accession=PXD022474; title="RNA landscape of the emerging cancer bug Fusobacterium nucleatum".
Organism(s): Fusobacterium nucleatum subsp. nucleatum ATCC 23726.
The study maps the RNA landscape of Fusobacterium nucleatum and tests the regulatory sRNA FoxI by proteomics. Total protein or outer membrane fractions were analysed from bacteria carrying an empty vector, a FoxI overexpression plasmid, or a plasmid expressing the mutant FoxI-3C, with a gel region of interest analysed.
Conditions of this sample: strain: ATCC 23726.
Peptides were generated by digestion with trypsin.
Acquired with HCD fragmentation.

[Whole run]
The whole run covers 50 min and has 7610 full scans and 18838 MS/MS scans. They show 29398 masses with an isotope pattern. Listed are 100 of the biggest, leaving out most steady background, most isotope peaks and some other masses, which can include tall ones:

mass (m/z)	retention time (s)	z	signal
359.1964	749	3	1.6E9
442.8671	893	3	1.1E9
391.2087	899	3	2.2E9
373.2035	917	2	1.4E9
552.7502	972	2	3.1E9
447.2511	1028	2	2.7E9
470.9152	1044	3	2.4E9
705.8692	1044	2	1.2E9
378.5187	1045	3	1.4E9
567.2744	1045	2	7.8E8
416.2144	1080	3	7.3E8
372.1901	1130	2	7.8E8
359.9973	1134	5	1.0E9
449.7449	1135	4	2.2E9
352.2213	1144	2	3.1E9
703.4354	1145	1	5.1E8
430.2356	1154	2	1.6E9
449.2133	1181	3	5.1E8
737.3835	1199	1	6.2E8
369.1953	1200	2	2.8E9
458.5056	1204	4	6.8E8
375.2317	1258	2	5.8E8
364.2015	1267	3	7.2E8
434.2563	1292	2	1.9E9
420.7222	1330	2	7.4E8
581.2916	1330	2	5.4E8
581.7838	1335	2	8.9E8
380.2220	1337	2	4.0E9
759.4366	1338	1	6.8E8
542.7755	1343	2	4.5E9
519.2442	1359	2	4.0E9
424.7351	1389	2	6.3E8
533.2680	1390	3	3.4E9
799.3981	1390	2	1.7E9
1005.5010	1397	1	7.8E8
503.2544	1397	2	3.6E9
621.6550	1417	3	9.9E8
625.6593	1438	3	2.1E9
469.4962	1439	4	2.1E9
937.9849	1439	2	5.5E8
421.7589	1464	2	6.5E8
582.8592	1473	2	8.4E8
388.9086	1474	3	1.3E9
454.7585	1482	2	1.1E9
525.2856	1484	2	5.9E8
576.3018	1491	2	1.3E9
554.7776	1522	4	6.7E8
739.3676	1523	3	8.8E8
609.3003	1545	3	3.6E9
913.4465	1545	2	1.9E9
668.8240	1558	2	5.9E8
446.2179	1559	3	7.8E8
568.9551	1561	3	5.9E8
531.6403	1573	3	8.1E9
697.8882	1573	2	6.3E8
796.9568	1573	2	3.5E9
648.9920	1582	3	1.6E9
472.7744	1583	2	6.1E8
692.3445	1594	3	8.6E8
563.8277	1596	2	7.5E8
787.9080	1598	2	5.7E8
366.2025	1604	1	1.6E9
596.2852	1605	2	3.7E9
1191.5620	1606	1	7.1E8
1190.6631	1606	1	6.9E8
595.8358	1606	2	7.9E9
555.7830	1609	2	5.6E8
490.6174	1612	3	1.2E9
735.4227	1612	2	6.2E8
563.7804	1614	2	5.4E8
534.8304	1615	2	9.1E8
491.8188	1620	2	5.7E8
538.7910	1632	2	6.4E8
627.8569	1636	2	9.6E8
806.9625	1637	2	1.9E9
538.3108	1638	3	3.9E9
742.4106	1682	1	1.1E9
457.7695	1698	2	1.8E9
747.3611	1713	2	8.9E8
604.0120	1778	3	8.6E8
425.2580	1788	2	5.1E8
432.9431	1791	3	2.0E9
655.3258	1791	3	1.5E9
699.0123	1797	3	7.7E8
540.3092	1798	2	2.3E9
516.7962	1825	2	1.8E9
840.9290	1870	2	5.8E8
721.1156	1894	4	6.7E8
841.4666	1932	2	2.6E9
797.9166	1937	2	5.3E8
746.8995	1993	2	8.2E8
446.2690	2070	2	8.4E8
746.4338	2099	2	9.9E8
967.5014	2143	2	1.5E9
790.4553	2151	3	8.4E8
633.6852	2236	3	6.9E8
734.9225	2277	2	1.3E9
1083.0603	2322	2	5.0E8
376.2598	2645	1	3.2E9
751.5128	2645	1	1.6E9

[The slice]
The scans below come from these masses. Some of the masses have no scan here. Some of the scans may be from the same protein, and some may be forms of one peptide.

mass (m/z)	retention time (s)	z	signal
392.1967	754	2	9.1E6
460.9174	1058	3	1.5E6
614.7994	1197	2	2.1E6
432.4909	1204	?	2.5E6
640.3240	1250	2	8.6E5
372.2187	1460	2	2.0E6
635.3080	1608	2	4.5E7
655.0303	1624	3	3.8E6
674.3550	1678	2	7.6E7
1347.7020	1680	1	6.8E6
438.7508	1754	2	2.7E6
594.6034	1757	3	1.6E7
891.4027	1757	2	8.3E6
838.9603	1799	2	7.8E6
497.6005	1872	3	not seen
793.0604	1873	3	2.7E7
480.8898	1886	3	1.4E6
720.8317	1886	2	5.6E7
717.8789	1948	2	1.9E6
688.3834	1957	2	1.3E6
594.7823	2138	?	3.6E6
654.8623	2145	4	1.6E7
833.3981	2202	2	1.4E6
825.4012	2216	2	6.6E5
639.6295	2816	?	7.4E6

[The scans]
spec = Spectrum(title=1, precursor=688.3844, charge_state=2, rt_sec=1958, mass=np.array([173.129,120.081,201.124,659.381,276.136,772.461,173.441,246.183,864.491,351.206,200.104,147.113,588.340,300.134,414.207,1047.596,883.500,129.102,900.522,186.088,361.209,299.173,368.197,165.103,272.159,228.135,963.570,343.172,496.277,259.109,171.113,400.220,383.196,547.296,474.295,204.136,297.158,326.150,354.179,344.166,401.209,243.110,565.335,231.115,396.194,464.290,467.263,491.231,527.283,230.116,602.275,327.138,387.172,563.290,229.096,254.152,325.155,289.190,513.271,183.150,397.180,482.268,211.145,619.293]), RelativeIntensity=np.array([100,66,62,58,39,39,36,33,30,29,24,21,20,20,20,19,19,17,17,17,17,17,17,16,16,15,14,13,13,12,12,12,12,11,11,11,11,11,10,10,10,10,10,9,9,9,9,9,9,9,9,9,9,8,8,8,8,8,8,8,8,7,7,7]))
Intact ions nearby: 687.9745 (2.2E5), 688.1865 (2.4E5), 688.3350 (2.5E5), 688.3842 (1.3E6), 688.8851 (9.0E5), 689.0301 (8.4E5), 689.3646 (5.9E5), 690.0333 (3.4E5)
Peak assignments: 147.113 = y1, 204.136 = y2, 351.206 = y3, 464.290 = y4, 565.335 = y5, 864.491 = y8, 963.570 = y9, 171.113 = b2, 228.135 = b3, 129.102 = y1-H2O, 325.155 = b4-NH3, 396.194 = b5-NH3, 120.081 = imm. F
Best hit: IGGNAVADITIFGK - very high, 99%
Probably co-isolated: SLAQFQNTQFQIANLDVK (3+), giving 201.124 = b2, 246.183 = y2, 361.209 = y3, 400.220 = b4, 474.295 = y4, 588.340 = y5, 659.381 = y6, 772.461 = y7, 900.522 = y8, 1047.596 = y9

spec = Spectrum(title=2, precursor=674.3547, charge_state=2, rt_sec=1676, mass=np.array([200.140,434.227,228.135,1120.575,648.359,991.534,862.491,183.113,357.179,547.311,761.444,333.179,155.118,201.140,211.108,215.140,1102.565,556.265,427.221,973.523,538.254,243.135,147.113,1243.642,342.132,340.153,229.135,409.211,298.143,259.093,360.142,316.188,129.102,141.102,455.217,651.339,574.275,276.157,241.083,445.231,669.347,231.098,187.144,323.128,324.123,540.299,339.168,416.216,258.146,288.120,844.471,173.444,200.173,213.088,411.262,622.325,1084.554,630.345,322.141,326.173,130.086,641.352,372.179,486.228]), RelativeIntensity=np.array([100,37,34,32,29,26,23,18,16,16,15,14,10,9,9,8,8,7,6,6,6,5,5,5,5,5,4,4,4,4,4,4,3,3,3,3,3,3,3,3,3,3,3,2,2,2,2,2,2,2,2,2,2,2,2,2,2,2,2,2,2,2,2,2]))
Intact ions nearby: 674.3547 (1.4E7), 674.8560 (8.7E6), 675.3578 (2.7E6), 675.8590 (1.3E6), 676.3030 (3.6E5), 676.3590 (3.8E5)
Peak assignments: 147.113 = y1, 276.157 = y2, 333.179 = y3, 434.227 = y4, 547.311 = y5, 648.359 = y6, 761.444 = y7, 862.491 = y8, 991.534 = y9, 1120.575 = y10, 228.135 = b2, 357.179 = b3, 129.102 = y1-H2O, 130.086 = y1-NH3, 258.146 = y2-H2O, 416.216 = y4-H2O, 630.345 = y6-H2O, 973.523 = y9-H2O, 1102.565 = y10-H2O, 211.108 = b2-NH3, 339.168 = b3-H2O, 340.153 = b3-NH3, 200.140 = a2, 187.144 = internal-TL-CO, 213.088 = internal-ET-H2O, 215.140 = internal-TL, 231.098 = internal-ET, 241.083 = internal-EE-H2O, 243.135 = internal-LE, 259.093 = internal-EE, 288.120 = internal-TGE, 316.188 = internal-TLT, 342.132 = internal-EET-H2O, 360.142 = internal-EET, 372.179 = internal-LEE, 445.231 = internal-ETLT
Best hit: NLEETLTITGEK - very high, 99%

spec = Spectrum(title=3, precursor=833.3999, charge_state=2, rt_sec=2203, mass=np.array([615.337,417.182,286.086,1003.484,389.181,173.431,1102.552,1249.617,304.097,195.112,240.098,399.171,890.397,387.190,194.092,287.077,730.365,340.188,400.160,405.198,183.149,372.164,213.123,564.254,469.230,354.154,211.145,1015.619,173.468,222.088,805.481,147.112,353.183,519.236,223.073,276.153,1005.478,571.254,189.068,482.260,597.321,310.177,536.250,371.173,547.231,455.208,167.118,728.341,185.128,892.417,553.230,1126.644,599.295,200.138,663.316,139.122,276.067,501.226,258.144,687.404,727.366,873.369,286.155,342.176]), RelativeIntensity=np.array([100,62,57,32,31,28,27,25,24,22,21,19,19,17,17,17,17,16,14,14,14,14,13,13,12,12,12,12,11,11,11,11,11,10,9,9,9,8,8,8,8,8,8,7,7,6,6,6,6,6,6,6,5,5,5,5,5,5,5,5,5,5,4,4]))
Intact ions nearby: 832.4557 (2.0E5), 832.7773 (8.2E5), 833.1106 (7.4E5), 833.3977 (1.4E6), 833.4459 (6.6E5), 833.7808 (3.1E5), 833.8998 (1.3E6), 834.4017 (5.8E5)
Peak assignments: 147.112 = y1, 276.153 = y2, 405.198 = y3, 615.337 = y5, 730.365 = y6, 890.397 = y7, 1003.484 = y8, 1102.552 = y9, 1249.617 = y10, 304.097 = b2, 417.182 = b3, 564.254 = b4, 663.316 = b5, 258.144 = y2-H2O, 387.190 = y3-H2O, 597.321 = y5-H2O, 873.369 = y7-NH3, 240.098 = b2-CH4SO, 286.086 = b2-H2O, 353.183 = b3-CH4SO, 399.171 = b3-H2O, 400.160 = b3-NH3, 547.231 = b4-NH3, 389.181 = a3, 183.149 = internal-PI-CO, 211.145 = internal-PI, 276.067 = internal-C[Carbamidomethyl]D, 340.188 = internal-PIE, 469.230 = internal-PIEE
Best hit: [Acetyl]-M[Oxidation]NLFVLC[Carbamidomethyl]DPIEEK - moderate, 80%; else other - very low, 20%

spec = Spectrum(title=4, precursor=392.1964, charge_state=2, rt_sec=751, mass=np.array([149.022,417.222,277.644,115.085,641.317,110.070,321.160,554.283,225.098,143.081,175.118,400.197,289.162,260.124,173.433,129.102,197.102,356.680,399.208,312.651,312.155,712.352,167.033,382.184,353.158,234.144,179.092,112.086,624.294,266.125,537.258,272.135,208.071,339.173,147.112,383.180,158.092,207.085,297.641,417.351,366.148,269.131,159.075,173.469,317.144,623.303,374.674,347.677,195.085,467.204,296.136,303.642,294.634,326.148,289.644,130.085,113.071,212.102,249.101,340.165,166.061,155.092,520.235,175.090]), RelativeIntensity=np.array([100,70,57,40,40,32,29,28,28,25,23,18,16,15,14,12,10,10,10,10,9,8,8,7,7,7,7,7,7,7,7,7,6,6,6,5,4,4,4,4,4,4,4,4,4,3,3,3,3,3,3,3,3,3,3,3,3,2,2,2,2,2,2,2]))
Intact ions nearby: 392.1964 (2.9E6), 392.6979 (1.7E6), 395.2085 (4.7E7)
Peak assignments: 175.118 = y1, 289.162 = y2, 417.222 = y3, 554.283 = y4, 277.644 = y4++, 641.317 = y5, 321.160 = y5++, 712.352 = y6, 356.680 = y6++, 143.081 = b2, 158.092 = y1-NH3, 272.135 = y2-NH3, 400.197 = y3-NH3, 537.258 = y4-NH3, 269.131 = y4-NH3++, 623.303 = y5-H2O, 624.294 = y5-NH3, 312.155 = y5-H2O++, 312.651 = y5-NH3++, 347.677 = y6-H2O++, 212.102 = b3-H2O, 296.136 = b6-H2O++, 115.085 = a2, 159.075 = internal-AS, 197.102 = internal-SH-CO, 225.098 = internal-SH, 266.125 = internal-HQ, 353.158 = internal-SHQ, 467.204 = internal-SHQN, 110.070 = imm. H, 112.086 = imm. R-NH3
Best hit: AASHQNR - very high, 99%

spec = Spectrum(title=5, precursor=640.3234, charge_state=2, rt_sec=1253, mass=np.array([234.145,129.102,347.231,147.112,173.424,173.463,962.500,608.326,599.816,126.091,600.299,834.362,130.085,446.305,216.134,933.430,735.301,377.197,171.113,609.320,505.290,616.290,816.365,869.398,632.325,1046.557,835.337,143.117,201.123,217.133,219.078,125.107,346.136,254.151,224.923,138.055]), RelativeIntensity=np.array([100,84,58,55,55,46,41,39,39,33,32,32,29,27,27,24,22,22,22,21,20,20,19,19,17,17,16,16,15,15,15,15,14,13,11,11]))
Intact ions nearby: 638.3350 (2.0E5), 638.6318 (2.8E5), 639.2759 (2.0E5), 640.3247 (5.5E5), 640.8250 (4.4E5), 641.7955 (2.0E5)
Peak assignments: 147.112 = y1, 234.145 = y2, 347.231 = y3, 446.305 = y4, 962.500 = y8, 171.113 = b1, 834.362 = b6, 933.430 = b7, 129.102 = y1-H2O, 130.085 = y1-NH3, 216.134 = y2-H2O, 254.151 = b2-CH4SO, 143.117 = a1, 608.326 = prec-CH4SO++, 201.123 = internal-LS
Best hit: [Acetyl]-KM[Oxidation]EC[Carbamidomethyl]QVVLSK - high, 90%

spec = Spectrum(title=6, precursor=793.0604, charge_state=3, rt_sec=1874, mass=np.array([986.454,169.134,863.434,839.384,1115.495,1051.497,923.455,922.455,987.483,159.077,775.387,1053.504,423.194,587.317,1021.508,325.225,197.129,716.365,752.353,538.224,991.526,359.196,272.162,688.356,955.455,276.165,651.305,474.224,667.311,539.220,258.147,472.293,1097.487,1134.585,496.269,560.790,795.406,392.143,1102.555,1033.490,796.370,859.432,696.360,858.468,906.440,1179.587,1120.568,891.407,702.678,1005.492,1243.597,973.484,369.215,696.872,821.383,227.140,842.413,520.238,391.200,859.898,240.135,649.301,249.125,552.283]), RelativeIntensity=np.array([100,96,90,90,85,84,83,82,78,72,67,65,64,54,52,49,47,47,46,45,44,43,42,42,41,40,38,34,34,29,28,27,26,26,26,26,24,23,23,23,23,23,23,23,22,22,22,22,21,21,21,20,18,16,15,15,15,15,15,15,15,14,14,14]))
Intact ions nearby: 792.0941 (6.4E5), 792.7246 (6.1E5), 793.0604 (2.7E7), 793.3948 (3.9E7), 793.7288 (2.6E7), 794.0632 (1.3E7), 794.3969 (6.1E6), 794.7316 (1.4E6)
Peak assignments: 423.194 = y3, 538.224 = y4, 651.305 = y5, 752.353 = y6, 839.384 = y7, 986.454 = y8, 1115.495 = y9, 1243.597 = y10, 891.407 = y14++, 955.455 = y15++, 1053.504 = y17++, 702.678 = y17+++, 159.077 = b2, 272.162 = b3, 369.215 = b4, 858.468 = b8, 1134.585 = b10, 696.360 = b12++, 1051.497 = b18++, 258.147 = y2-H2O, 359.196 = y3-CH4SO, 474.224 = y4-CH4SO, 688.356 = y6-CH4SO, 775.387 = y7-CH4SO, 821.383 = y7-H2O, 922.455 = y8-CH4SO, 1097.487 = y9-H2O, 1179.587 = y10-CH4SO, 923.455 = y15-CH4SO++, 1021.508 = y17-CH4SO++, 325.225 = internal-PVK, 391.200 = internal-KFD, 472.293 = internal-PVKF, 539.220 = internal-FDEF, 552.283 = internal-FKEF, 587.317 = internal-PVKFD, 716.365 = internal-PVKFDE
Best hit: TGLPVKFDEFKEFSTLDM[Oxidation]EK - very high, 99%

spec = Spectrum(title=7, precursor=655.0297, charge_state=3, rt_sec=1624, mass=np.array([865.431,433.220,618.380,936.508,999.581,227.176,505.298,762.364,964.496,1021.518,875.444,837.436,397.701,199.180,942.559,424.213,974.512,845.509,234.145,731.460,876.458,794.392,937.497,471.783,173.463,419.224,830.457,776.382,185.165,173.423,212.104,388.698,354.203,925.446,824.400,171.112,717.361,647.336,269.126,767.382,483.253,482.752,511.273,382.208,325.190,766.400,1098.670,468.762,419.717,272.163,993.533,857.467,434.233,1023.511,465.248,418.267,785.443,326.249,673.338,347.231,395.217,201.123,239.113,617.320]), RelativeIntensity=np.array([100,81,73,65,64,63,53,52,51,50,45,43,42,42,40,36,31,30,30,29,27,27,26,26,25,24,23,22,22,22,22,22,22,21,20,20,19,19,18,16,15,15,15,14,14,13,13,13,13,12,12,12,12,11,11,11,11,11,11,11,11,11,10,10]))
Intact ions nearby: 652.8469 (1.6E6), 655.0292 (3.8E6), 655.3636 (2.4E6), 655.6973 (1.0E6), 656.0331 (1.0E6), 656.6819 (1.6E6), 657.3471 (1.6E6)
Peak assignments: 234.145 = y2, 347.231 = y3, 418.267 = y4, 505.298 = y5, 618.380 = y6, 731.460 = y7, 845.509 = y8, 942.559 = y9, 471.783 = y9++, 999.581 = y10, 1098.670 = y11, 239.113 = b2, 395.217 = b3, 794.392 = b8, 397.701 = b8++, 865.431 = b9, 433.220 = b9++, 964.496 = b10, 482.752 = b10++, 1021.518 = b11, 201.123 = y4-NH3++, 776.382 = b8-H2O, 388.698 = b8-H2O++, 424.213 = b9-H2O++, 766.400 = a8, 837.436 = a9, 936.508 = a10, 171.112 = internal-AV, 199.180 = internal-II-CO, 212.104 = internal-PN, 227.176 = internal-II, 269.126 = internal-GPN, 272.163 = internal-ISA, 382.208 = internal-GPNI, 483.253 = b10++ isotope
Best hit: THRPTGGSAVGPNIISALSK - very high, 99%

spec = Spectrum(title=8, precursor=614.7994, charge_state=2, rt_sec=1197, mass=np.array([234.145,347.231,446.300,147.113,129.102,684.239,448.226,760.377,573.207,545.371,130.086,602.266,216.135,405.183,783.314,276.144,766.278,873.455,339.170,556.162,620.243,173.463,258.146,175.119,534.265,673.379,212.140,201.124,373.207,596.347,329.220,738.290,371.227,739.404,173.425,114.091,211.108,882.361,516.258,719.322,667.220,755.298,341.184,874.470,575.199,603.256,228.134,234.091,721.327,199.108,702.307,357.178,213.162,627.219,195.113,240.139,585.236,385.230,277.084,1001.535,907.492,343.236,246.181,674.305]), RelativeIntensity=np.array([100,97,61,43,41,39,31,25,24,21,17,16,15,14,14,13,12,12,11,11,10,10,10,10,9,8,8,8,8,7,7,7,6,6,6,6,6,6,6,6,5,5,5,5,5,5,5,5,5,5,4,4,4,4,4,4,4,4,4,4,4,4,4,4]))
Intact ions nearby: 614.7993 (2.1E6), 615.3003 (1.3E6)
Relative to scan 5, this peptide measures about 51.05 Da lighter. The peaks in common include that scan's y1, y2, y3 and y4. Moved by the same mass: that scan's b6 to 783.314.
Peak assignments: 147.113 = y1, 234.145 = y2, 347.231 = y3, 446.300 = y4, 545.371 = y5, 276.144 = b2, 405.183 = b3, 684.239 = b5, 783.314 = b6, 882.361 = b7, 129.102 = y1-H2O, 130.086 = y1-NH3, 216.135 = y2-H2O, 329.220 = y3-H2O, 212.140 = b2-CH4SO, 341.184 = b3-CH4SO, 620.243 = b5-CH4SO, 667.220 = b5-NH3, 766.278 = b6-NH3, 201.124 = internal-LS, 213.162 = internal-VL, 228.134 = internal-QV
Best hit: KM[Oxidation]EC[Trioxidation]QVVLSK - high, 85%; else other - very low, 15%

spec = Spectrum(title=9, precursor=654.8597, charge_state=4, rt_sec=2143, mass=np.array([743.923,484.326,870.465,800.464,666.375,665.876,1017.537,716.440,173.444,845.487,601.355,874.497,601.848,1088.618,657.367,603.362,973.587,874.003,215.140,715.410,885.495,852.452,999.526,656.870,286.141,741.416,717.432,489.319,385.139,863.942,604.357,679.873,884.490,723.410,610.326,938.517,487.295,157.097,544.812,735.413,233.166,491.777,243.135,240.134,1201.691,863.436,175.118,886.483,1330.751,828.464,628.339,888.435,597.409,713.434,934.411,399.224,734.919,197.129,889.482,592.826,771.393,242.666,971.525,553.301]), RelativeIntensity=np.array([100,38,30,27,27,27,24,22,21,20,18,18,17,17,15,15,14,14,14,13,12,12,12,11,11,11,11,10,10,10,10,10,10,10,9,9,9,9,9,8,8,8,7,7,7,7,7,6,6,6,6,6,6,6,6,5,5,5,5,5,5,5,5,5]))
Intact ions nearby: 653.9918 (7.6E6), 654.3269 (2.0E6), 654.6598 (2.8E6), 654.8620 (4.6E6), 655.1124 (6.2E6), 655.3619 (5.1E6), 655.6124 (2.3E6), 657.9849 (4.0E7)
Peak assignments: none made
Best hit: none found

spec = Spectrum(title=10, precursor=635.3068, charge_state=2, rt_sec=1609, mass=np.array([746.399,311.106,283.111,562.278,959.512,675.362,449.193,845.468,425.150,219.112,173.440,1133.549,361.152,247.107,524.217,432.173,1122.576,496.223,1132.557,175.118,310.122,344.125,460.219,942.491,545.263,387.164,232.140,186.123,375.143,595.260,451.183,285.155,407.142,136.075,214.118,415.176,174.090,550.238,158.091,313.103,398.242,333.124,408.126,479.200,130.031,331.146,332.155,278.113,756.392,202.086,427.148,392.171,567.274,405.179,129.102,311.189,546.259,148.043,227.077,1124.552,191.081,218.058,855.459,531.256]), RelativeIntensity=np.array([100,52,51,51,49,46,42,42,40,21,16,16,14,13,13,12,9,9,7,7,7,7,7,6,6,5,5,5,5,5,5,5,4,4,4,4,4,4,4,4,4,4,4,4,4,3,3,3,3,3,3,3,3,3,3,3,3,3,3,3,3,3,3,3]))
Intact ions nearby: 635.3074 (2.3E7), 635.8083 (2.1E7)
Peak assignments: 175.118 = y1, 232.140 = y2, 392.171 = y3, 449.193 = y4, 562.278 = y5, 675.362 = y6, 746.399 = y7, 845.468 = y8, 959.512 = y9, 1122.576 = y10, 311.106 = b2, 425.150 = b3, 524.217 = b4, 595.260 = b5, 158.091 = y1-NH3, 375.143 = y3-NH3, 942.491 = y9-NH3, 247.107 = b2-CH4SO, 361.152 = b3-CH4SO, 407.142 = b3-H2O, 408.126 = b3-NH3, 460.219 = b4-CH4SO, 531.256 = b5-CH4SO, 283.111 = a2, 496.223 = a4, 186.123 = internal-NV-CO, 214.118 = internal-NV, 218.058 = internal-GC[Carbamidomethyl], 278.113 = internal-YN, 285.155 = internal-NVA, 331.146 = internal-IGC[Carbamidomethyl], 398.242 = internal-NVAI, 136.075 = imm. Y
Best hit: M[Oxidation]YNVAIIGC[Carbamidomethyl]GR - very high, 99%

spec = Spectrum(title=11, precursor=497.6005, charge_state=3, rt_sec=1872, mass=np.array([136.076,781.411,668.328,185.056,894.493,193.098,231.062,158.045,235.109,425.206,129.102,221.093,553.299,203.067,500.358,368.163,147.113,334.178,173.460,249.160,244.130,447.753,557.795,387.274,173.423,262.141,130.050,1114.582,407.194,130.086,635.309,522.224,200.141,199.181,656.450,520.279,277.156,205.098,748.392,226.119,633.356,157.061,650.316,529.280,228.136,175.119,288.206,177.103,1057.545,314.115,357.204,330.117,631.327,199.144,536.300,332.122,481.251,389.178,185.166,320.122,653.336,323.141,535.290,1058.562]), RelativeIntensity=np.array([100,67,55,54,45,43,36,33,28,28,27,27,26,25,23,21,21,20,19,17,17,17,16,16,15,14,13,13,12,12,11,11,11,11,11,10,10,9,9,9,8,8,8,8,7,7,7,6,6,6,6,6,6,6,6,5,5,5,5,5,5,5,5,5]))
Peak assignments: 175.119 = y1, 288.206 = y2, 387.274 = y3, 500.358 = y4, 656.450 = y6, 228.136 = b2, 200.141 = a2, 136.076 = imm. Y
Best hit: NIEAEDYGVIVIR - very high, 99%

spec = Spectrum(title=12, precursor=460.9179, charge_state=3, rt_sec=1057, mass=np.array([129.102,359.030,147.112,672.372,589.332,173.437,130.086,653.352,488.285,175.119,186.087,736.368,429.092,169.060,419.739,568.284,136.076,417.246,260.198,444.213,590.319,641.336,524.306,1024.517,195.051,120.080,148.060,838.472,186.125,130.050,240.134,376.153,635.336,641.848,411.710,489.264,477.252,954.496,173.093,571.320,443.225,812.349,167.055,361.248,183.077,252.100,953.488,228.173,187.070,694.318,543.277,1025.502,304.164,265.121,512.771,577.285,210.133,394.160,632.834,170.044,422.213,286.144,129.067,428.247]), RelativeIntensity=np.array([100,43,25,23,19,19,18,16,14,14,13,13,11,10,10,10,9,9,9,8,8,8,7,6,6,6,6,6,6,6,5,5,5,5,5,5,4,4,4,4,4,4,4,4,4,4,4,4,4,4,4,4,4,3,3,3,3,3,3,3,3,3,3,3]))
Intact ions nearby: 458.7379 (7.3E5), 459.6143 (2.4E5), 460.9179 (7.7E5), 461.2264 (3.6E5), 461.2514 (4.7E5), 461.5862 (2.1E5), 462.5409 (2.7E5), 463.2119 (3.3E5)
Peak assignments: 147.112 = y1, 260.198 = y2, 361.248 = y3, 524.306 = y4, 653.352 = y5, 838.472 = y7, 419.739 = y7++, 953.488 = y8, 477.252 = y8++, 1024.517 = y9, 512.771 = y9++, 577.285 = y10++, 641.336 = y11++, 228.173 = b2, 428.247 = b4, 543.277 = b5, 129.102 = y1-H2O, 130.086 = y1-NH3, 635.336 = y5-H2O, 568.284 = y10-H2O++, 632.834 = y11-NH3++, 376.153 = internal-EYT-H2O, 394.160 = internal-EYT, 136.076 = imm. Y, 954.496 = y8 isotope
Best hit: VKEADGKEYTIK - very high, 99%

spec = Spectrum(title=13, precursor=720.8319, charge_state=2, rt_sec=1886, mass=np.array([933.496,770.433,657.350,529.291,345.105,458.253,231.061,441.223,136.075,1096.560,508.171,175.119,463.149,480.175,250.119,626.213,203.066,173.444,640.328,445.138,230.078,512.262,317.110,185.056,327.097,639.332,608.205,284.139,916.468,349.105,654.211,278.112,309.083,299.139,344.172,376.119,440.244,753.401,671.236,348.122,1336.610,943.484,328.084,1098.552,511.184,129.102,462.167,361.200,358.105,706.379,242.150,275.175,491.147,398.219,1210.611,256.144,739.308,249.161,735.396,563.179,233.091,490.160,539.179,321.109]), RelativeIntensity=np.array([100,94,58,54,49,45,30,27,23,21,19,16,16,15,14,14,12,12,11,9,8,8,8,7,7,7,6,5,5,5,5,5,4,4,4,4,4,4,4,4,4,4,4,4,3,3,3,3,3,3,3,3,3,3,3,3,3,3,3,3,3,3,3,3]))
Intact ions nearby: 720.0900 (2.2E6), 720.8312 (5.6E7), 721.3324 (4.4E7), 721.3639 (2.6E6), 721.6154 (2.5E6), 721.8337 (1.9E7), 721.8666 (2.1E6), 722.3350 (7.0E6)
Peak assignments: 175.119 = y1, 361.200 = y2, 458.253 = y3, 529.291 = y4, 657.350 = y5, 770.433 = y6, 933.496 = y7, 1096.560 = y8, 1210.611 = y9, 231.061 = b2, 345.105 = b3, 508.171 = b4, 671.236 = b5, 344.172 = y2-NH3, 440.244 = y3-H2O, 441.223 = y3-NH3, 512.262 = y4-NH3, 640.328 = y5-NH3, 753.401 = y6-NH3, 916.468 = y7-NH3, 327.097 = b3-H2O, 490.160 = b4-H2O, 491.147 = b4-NH3, 654.211 = b5-NH3, 203.066 = a2, 317.110 = a3, 480.175 = a4, 230.078 = internal-DN, 242.150 = internal-LQ, 250.119 = internal-NY-CO, 256.144 = internal-PW-CO, 278.112 = internal-NY, 284.139 = internal-PW, 136.075 = imm. Y
Best hit: DDNYYLQAPWR - very high, 99%

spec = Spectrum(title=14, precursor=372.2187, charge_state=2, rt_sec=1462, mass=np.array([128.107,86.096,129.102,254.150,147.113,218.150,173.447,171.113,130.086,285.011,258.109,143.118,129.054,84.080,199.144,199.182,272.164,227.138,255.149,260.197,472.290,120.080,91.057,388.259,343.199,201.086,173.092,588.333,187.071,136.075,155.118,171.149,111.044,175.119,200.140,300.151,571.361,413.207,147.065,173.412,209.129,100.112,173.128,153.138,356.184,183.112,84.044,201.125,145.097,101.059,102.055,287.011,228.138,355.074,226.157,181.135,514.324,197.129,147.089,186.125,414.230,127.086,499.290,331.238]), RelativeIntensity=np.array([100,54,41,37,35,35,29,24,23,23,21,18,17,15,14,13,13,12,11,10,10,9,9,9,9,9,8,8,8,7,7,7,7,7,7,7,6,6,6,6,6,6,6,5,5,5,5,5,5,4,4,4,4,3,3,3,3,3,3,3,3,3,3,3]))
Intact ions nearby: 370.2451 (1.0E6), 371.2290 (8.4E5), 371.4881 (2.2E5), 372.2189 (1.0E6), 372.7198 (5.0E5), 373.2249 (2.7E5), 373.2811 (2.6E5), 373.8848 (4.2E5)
Peak assignments: 147.113 = y1, 218.150 = y2, 331.238 = y3, 388.259 = y4, 588.333 = y6, 227.138 = b2, 356.184 = b3, 413.207 = b4, 129.102 = y1-H2O, 130.086 = y1-NH3, 200.140 = y2-H2O, 201.125 = y2-NH3, 499.290 = y5-H2O, 209.129 = b2-H2O, 128.107 = a1, 199.144 = a2, 143.118 = internal-GI-CO, 171.113 = internal-GI, 173.092 = internal-AE-CO, 187.071 = internal-EG, 201.086 = internal-AE, 258.109 = internal-AEG, 84.044 = imm. E-H2O, 84.080 = imm. K-NH3, 86.096 = imm. L/I, 102.055 = imm. E
Best hit: [Acetyl]-IAEGIAK - high, 90%

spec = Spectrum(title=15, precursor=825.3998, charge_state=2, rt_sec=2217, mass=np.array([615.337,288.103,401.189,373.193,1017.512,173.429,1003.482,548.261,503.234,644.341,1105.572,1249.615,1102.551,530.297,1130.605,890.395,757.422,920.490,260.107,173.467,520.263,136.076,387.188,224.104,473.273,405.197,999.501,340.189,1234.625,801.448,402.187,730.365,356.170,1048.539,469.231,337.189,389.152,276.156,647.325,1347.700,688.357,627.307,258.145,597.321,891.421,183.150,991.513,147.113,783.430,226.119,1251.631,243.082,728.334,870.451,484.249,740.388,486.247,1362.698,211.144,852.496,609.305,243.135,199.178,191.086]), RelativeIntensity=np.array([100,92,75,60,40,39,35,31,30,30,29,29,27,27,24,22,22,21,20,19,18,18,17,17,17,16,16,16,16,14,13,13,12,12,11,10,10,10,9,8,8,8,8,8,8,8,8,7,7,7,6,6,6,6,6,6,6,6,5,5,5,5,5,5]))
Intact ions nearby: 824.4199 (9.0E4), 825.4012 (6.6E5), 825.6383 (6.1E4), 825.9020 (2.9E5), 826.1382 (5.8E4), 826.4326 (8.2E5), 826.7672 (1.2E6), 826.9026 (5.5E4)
Peak assignments: 147.113 = y1, 276.156 = y2, 405.197 = y3, 615.337 = y5, 730.365 = y6, 890.395 = y7, 1003.482 = y8, 1102.551 = y9, 1249.615 = y10, 1362.698 = y11, 288.103 = b2, 401.189 = b3, 548.261 = b4, 647.325 = b5, 258.145 = y2-H2O, 387.188 = y3-H2O, 597.321 = y5-H2O, 260.107 = a2, 373.193 = a3, 520.263 = a4, 183.150 = internal-PI-CO, 211.144 = internal-PI, 243.135 = internal-IE, 340.189 = internal-PIE, 389.152 = internal-LC[Carbamidomethyl]D, 469.231 = internal-PIEE
Best hit: [Acetyl]-MNLFVLC[Carbamidomethyl]DPIEEK - high, 90%

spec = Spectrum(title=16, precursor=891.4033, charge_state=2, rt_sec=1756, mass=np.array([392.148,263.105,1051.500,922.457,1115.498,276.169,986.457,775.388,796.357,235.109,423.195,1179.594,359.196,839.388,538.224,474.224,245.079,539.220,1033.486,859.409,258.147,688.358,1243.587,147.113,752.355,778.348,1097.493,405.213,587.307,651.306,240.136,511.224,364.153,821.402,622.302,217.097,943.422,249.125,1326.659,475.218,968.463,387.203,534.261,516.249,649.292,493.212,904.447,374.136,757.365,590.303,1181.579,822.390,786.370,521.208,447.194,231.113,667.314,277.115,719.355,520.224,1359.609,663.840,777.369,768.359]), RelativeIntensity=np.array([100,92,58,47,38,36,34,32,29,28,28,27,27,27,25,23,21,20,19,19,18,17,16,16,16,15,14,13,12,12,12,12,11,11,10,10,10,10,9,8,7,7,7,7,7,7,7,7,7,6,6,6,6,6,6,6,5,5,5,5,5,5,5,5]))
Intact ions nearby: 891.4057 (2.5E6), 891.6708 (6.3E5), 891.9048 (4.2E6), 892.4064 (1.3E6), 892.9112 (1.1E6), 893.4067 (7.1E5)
Compared with scan 6, this peptide measures about 595.37 Da lighter. The peaks in common include scan 6's y3, y4, y5, y6, y7, y8, y9 and y10. Shifted by that mass: scan 6's b8 to 263.105 (b2 here), b10 to 539.220 (b4 here).
Peak assignments: 147.113 = y1, 423.195 = y3, 538.224 = y4, 651.306 = y5, 752.355 = y6, 839.388 = y7, 986.457 = y8, 1115.498 = y9, 1243.587 = y10, 622.302 = y10++, 263.105 = b2, 392.148 = b3, 539.220 = b4, 667.314 = b5, 796.357 = b6, 943.422 = b7, 1359.609 = b11, 258.147 = y2-H2O, 359.196 = y3-CH4SO, 474.224 = y4-CH4SO, 587.307 = y5-CH4SO, 688.358 = y6-CH4SO, 775.388 = y7-CH4SO, 922.457 = y8-CH4SO, 1051.500 = y9-CH4SO, 1097.493 = y9-H2O, 1179.594 = y10-CH4SO, 590.303 = y10-CH4SO++, 1326.659 = y11-CH4SO, 374.136 = b3-H2O, 521.208 = b4-H2O, 778.348 = b6-H2O, 235.109 = a2, 364.153 = a3, 511.224 = a4, 768.359 = a6, 859.409 = prec-CH4SO++, 245.079 = internal-DE, 534.261 = internal-EFKE
Best hit: FDEFKEFSTLDM[Oxidation]EK - very high, 99%

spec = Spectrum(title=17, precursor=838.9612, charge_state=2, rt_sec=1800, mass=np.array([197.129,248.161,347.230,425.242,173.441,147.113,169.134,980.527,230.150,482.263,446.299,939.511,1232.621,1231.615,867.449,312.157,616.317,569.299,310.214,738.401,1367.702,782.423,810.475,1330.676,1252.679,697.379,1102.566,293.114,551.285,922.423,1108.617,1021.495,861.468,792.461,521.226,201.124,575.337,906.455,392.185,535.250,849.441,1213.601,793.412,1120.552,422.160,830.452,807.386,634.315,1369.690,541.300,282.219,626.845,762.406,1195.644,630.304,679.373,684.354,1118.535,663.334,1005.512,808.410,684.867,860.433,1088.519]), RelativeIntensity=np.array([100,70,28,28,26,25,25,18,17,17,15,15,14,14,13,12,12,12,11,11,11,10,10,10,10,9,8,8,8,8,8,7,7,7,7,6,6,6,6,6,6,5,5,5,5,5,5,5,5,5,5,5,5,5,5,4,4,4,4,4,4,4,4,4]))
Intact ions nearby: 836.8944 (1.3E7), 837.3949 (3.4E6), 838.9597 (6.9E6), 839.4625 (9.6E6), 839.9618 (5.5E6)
Peak assignments: none made
Best hit: unassigned

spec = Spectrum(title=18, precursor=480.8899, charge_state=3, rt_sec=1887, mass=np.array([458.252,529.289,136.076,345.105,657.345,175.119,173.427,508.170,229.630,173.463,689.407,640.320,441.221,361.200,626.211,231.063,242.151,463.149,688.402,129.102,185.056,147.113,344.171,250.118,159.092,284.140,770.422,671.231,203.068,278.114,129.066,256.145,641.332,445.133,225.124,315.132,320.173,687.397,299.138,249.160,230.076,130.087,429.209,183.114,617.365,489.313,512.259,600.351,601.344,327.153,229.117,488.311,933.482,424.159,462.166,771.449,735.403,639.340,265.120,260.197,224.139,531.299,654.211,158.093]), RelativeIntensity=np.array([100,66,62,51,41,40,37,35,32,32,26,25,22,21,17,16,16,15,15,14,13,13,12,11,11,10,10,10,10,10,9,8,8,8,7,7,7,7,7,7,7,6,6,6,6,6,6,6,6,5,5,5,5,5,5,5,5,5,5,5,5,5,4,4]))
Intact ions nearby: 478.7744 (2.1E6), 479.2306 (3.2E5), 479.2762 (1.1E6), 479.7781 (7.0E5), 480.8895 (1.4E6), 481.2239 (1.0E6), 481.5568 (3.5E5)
The same neutral mass as scan 13, at another charge and at about the same time. Shared peaks include scan 13's b4, b5, y1, y2, y3, y4, y5 and y6.
Peak assignments: 175.119 = y1, 361.200 = y2, 458.252 = y3, 229.630 = y3++, 529.289 = y4, 657.345 = y5, 770.422 = y6, 231.063 = b2, 345.105 = b3, 508.170 = b4, 671.231 = b5, 158.093 = y1-NH3, 344.171 = y2-NH3, 441.221 = y3-NH3, 512.259 = y4-NH3, 640.320 = y5-NH3, 654.211 = b5-NH3, 203.068 = a2, 230.076 = internal-DN, 242.151 = internal-LQ, 250.118 = internal-NY-CO, 256.145 = internal-PW-CO, 278.114 = internal-NY, 284.140 = internal-PW, 136.076 = imm. Y, 159.092 = imm. W
Best hit: DDNYYLQAPWR - very high, 99%

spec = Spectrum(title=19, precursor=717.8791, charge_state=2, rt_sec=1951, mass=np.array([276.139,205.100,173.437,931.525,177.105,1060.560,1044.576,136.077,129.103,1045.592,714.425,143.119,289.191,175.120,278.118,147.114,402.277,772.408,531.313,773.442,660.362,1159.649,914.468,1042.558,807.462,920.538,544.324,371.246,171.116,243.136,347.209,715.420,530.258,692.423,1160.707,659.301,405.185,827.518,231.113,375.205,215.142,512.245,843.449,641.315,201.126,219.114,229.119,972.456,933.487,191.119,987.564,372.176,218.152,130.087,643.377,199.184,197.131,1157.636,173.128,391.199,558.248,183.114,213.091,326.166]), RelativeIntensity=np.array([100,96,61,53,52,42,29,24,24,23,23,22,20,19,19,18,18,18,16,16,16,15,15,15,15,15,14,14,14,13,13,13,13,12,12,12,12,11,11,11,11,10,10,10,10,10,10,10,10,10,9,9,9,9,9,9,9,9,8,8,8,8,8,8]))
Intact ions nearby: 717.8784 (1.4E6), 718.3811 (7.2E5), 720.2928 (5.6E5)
Peak assignments: 147.114 = y1, 218.152 = y2, 289.191 = y3, 402.277 = y4, 531.313 = y5, 660.362 = y6, 773.442 = y7, 931.525 = y9, 1060.560 = y10, 1159.649 = y11, 205.100 = b2, 276.139 = b3, 375.205 = b4, 129.103 = y1-H2O, 130.087 = y1-NH3, 201.126 = y2-NH3, 914.468 = y9-NH3, 1042.558 = y10-H2O, 177.105 = a2, 347.209 = a4, 143.119 = internal-AV-CO, 171.116 = internal-AV, 191.119 = internal-FA-CO, 197.131 = internal-TL-H2O, 215.142 = internal-TL, 219.114 = internal-FA, 229.119 = internal-VE, 243.136 = internal-LE
Best hit: GFAVEGTLEEIAAK - very high, 99%

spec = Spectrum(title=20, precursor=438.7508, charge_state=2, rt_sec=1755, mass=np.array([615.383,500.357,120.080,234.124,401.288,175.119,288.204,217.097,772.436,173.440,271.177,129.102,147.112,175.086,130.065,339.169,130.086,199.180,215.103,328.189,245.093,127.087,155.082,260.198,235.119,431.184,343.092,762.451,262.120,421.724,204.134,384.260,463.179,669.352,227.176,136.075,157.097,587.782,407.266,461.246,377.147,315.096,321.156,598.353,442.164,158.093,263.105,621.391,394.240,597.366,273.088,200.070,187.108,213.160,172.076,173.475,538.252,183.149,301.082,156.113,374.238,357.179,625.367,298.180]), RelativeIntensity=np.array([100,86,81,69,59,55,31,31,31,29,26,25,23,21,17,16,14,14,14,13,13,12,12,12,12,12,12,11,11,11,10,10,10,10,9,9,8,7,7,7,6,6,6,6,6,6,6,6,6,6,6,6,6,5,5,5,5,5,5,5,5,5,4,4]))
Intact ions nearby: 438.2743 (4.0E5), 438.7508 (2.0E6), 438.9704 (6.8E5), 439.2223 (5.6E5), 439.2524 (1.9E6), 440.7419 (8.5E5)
Peak assignments: 175.119 = y1, 288.204 = y2, 401.288 = y3, 500.357 = y4, 615.383 = y5, 762.451 = y6, 262.120 = b2, 377.147 = b3, 158.093 = y1-NH3, 271.177 = y2-NH3, 384.260 = y3-NH3, 598.353 = y5-NH3, 245.093 = b2-NH3, 234.124 = a2, 187.108 = internal-DV-CO, 199.180 = internal-II-CO, 213.160 = internal-VI, 215.103 = internal-DV, 227.176 = internal-II, 263.105 = internal-FD, 328.189 = internal-DVI, 120.080 = imm. F
Best hit: NFDVIIR - very high, 99%

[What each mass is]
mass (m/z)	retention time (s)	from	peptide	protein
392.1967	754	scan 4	AASHQNR	wlbA
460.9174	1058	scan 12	VKEADGKEYTIK	Urocanate reductase (D5RE27)
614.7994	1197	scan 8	KM[Oxidation]EC[Trioxidation]QVVLSK	wlbA
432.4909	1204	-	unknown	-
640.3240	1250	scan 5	[Acetyl]-KM[Oxidation]EC[Carbamidomethyl]QVVLSK	wlbA
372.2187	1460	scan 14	[Acetyl]-IAEGIAK	wlbA
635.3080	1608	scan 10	M[Oxidation]YNVAIIGC[Carbamidomethyl]GR	wlbA
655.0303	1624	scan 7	THRPTGGSAVGPNIISALSK	Urocanate reductase (D5RE27)
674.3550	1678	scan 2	NLEETLTITGEK	wlbA
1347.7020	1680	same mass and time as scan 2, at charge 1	NLEETLTITGEK	wlbA
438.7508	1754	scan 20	NFDVIIR	spsF
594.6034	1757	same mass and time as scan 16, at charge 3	FDEFKEFSTLDM[Oxidation]EK	wlbA
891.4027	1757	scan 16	FDEFKEFSTLDM[Oxidation]EK	wlbA
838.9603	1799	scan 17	unknown	-
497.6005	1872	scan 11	NIEAEDYGVIVIR	wlbA
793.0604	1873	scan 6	TGLPVKFDEFKEFSTLDM[Oxidation]EK	wlbA
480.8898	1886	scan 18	DDNYYLQAPWR	wlbA
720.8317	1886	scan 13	DDNYYLQAPWR	wlbA
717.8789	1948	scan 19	GFAVEGTLEEIAAK	Urocanate reductase (D5RE27)
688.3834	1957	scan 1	IGGNAVADITIFGK	Urocanate reductase (D5RE27)
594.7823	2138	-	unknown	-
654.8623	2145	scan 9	unknown	-
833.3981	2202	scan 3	[Acetyl]-M[Oxidation]NLFVLC[Carbamidomethyl]DPIEEK (uncertain)	wlbA, if the peptide is right
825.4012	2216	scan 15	[Acetyl]-MNLFVLC[Carbamidomethyl]DPIEEK	wlbA
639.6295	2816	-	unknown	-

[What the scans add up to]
- Scans 1, 7, 12 and 19: 4 peptides of Urocanate reductase (HMPREF0397_1462, D5RE27). These scans cover residues 251-270, 300-311, 445-458 and 550-563 of its 577 residues.
- Scans 2, 4, 5, 6, 8, 10, 11, 13, 14, 15, 16 and 18: 10 peptides of Oxidoreductase, NAD-binding domain protein (wlbA, D5RFG6). These scans cover residues 1-11, 16-22, 27-39, 50-59, 126-132, 164-174, 216-228, 247-258 and 340-359 of its 359 residues. Scan 3 may belong here too.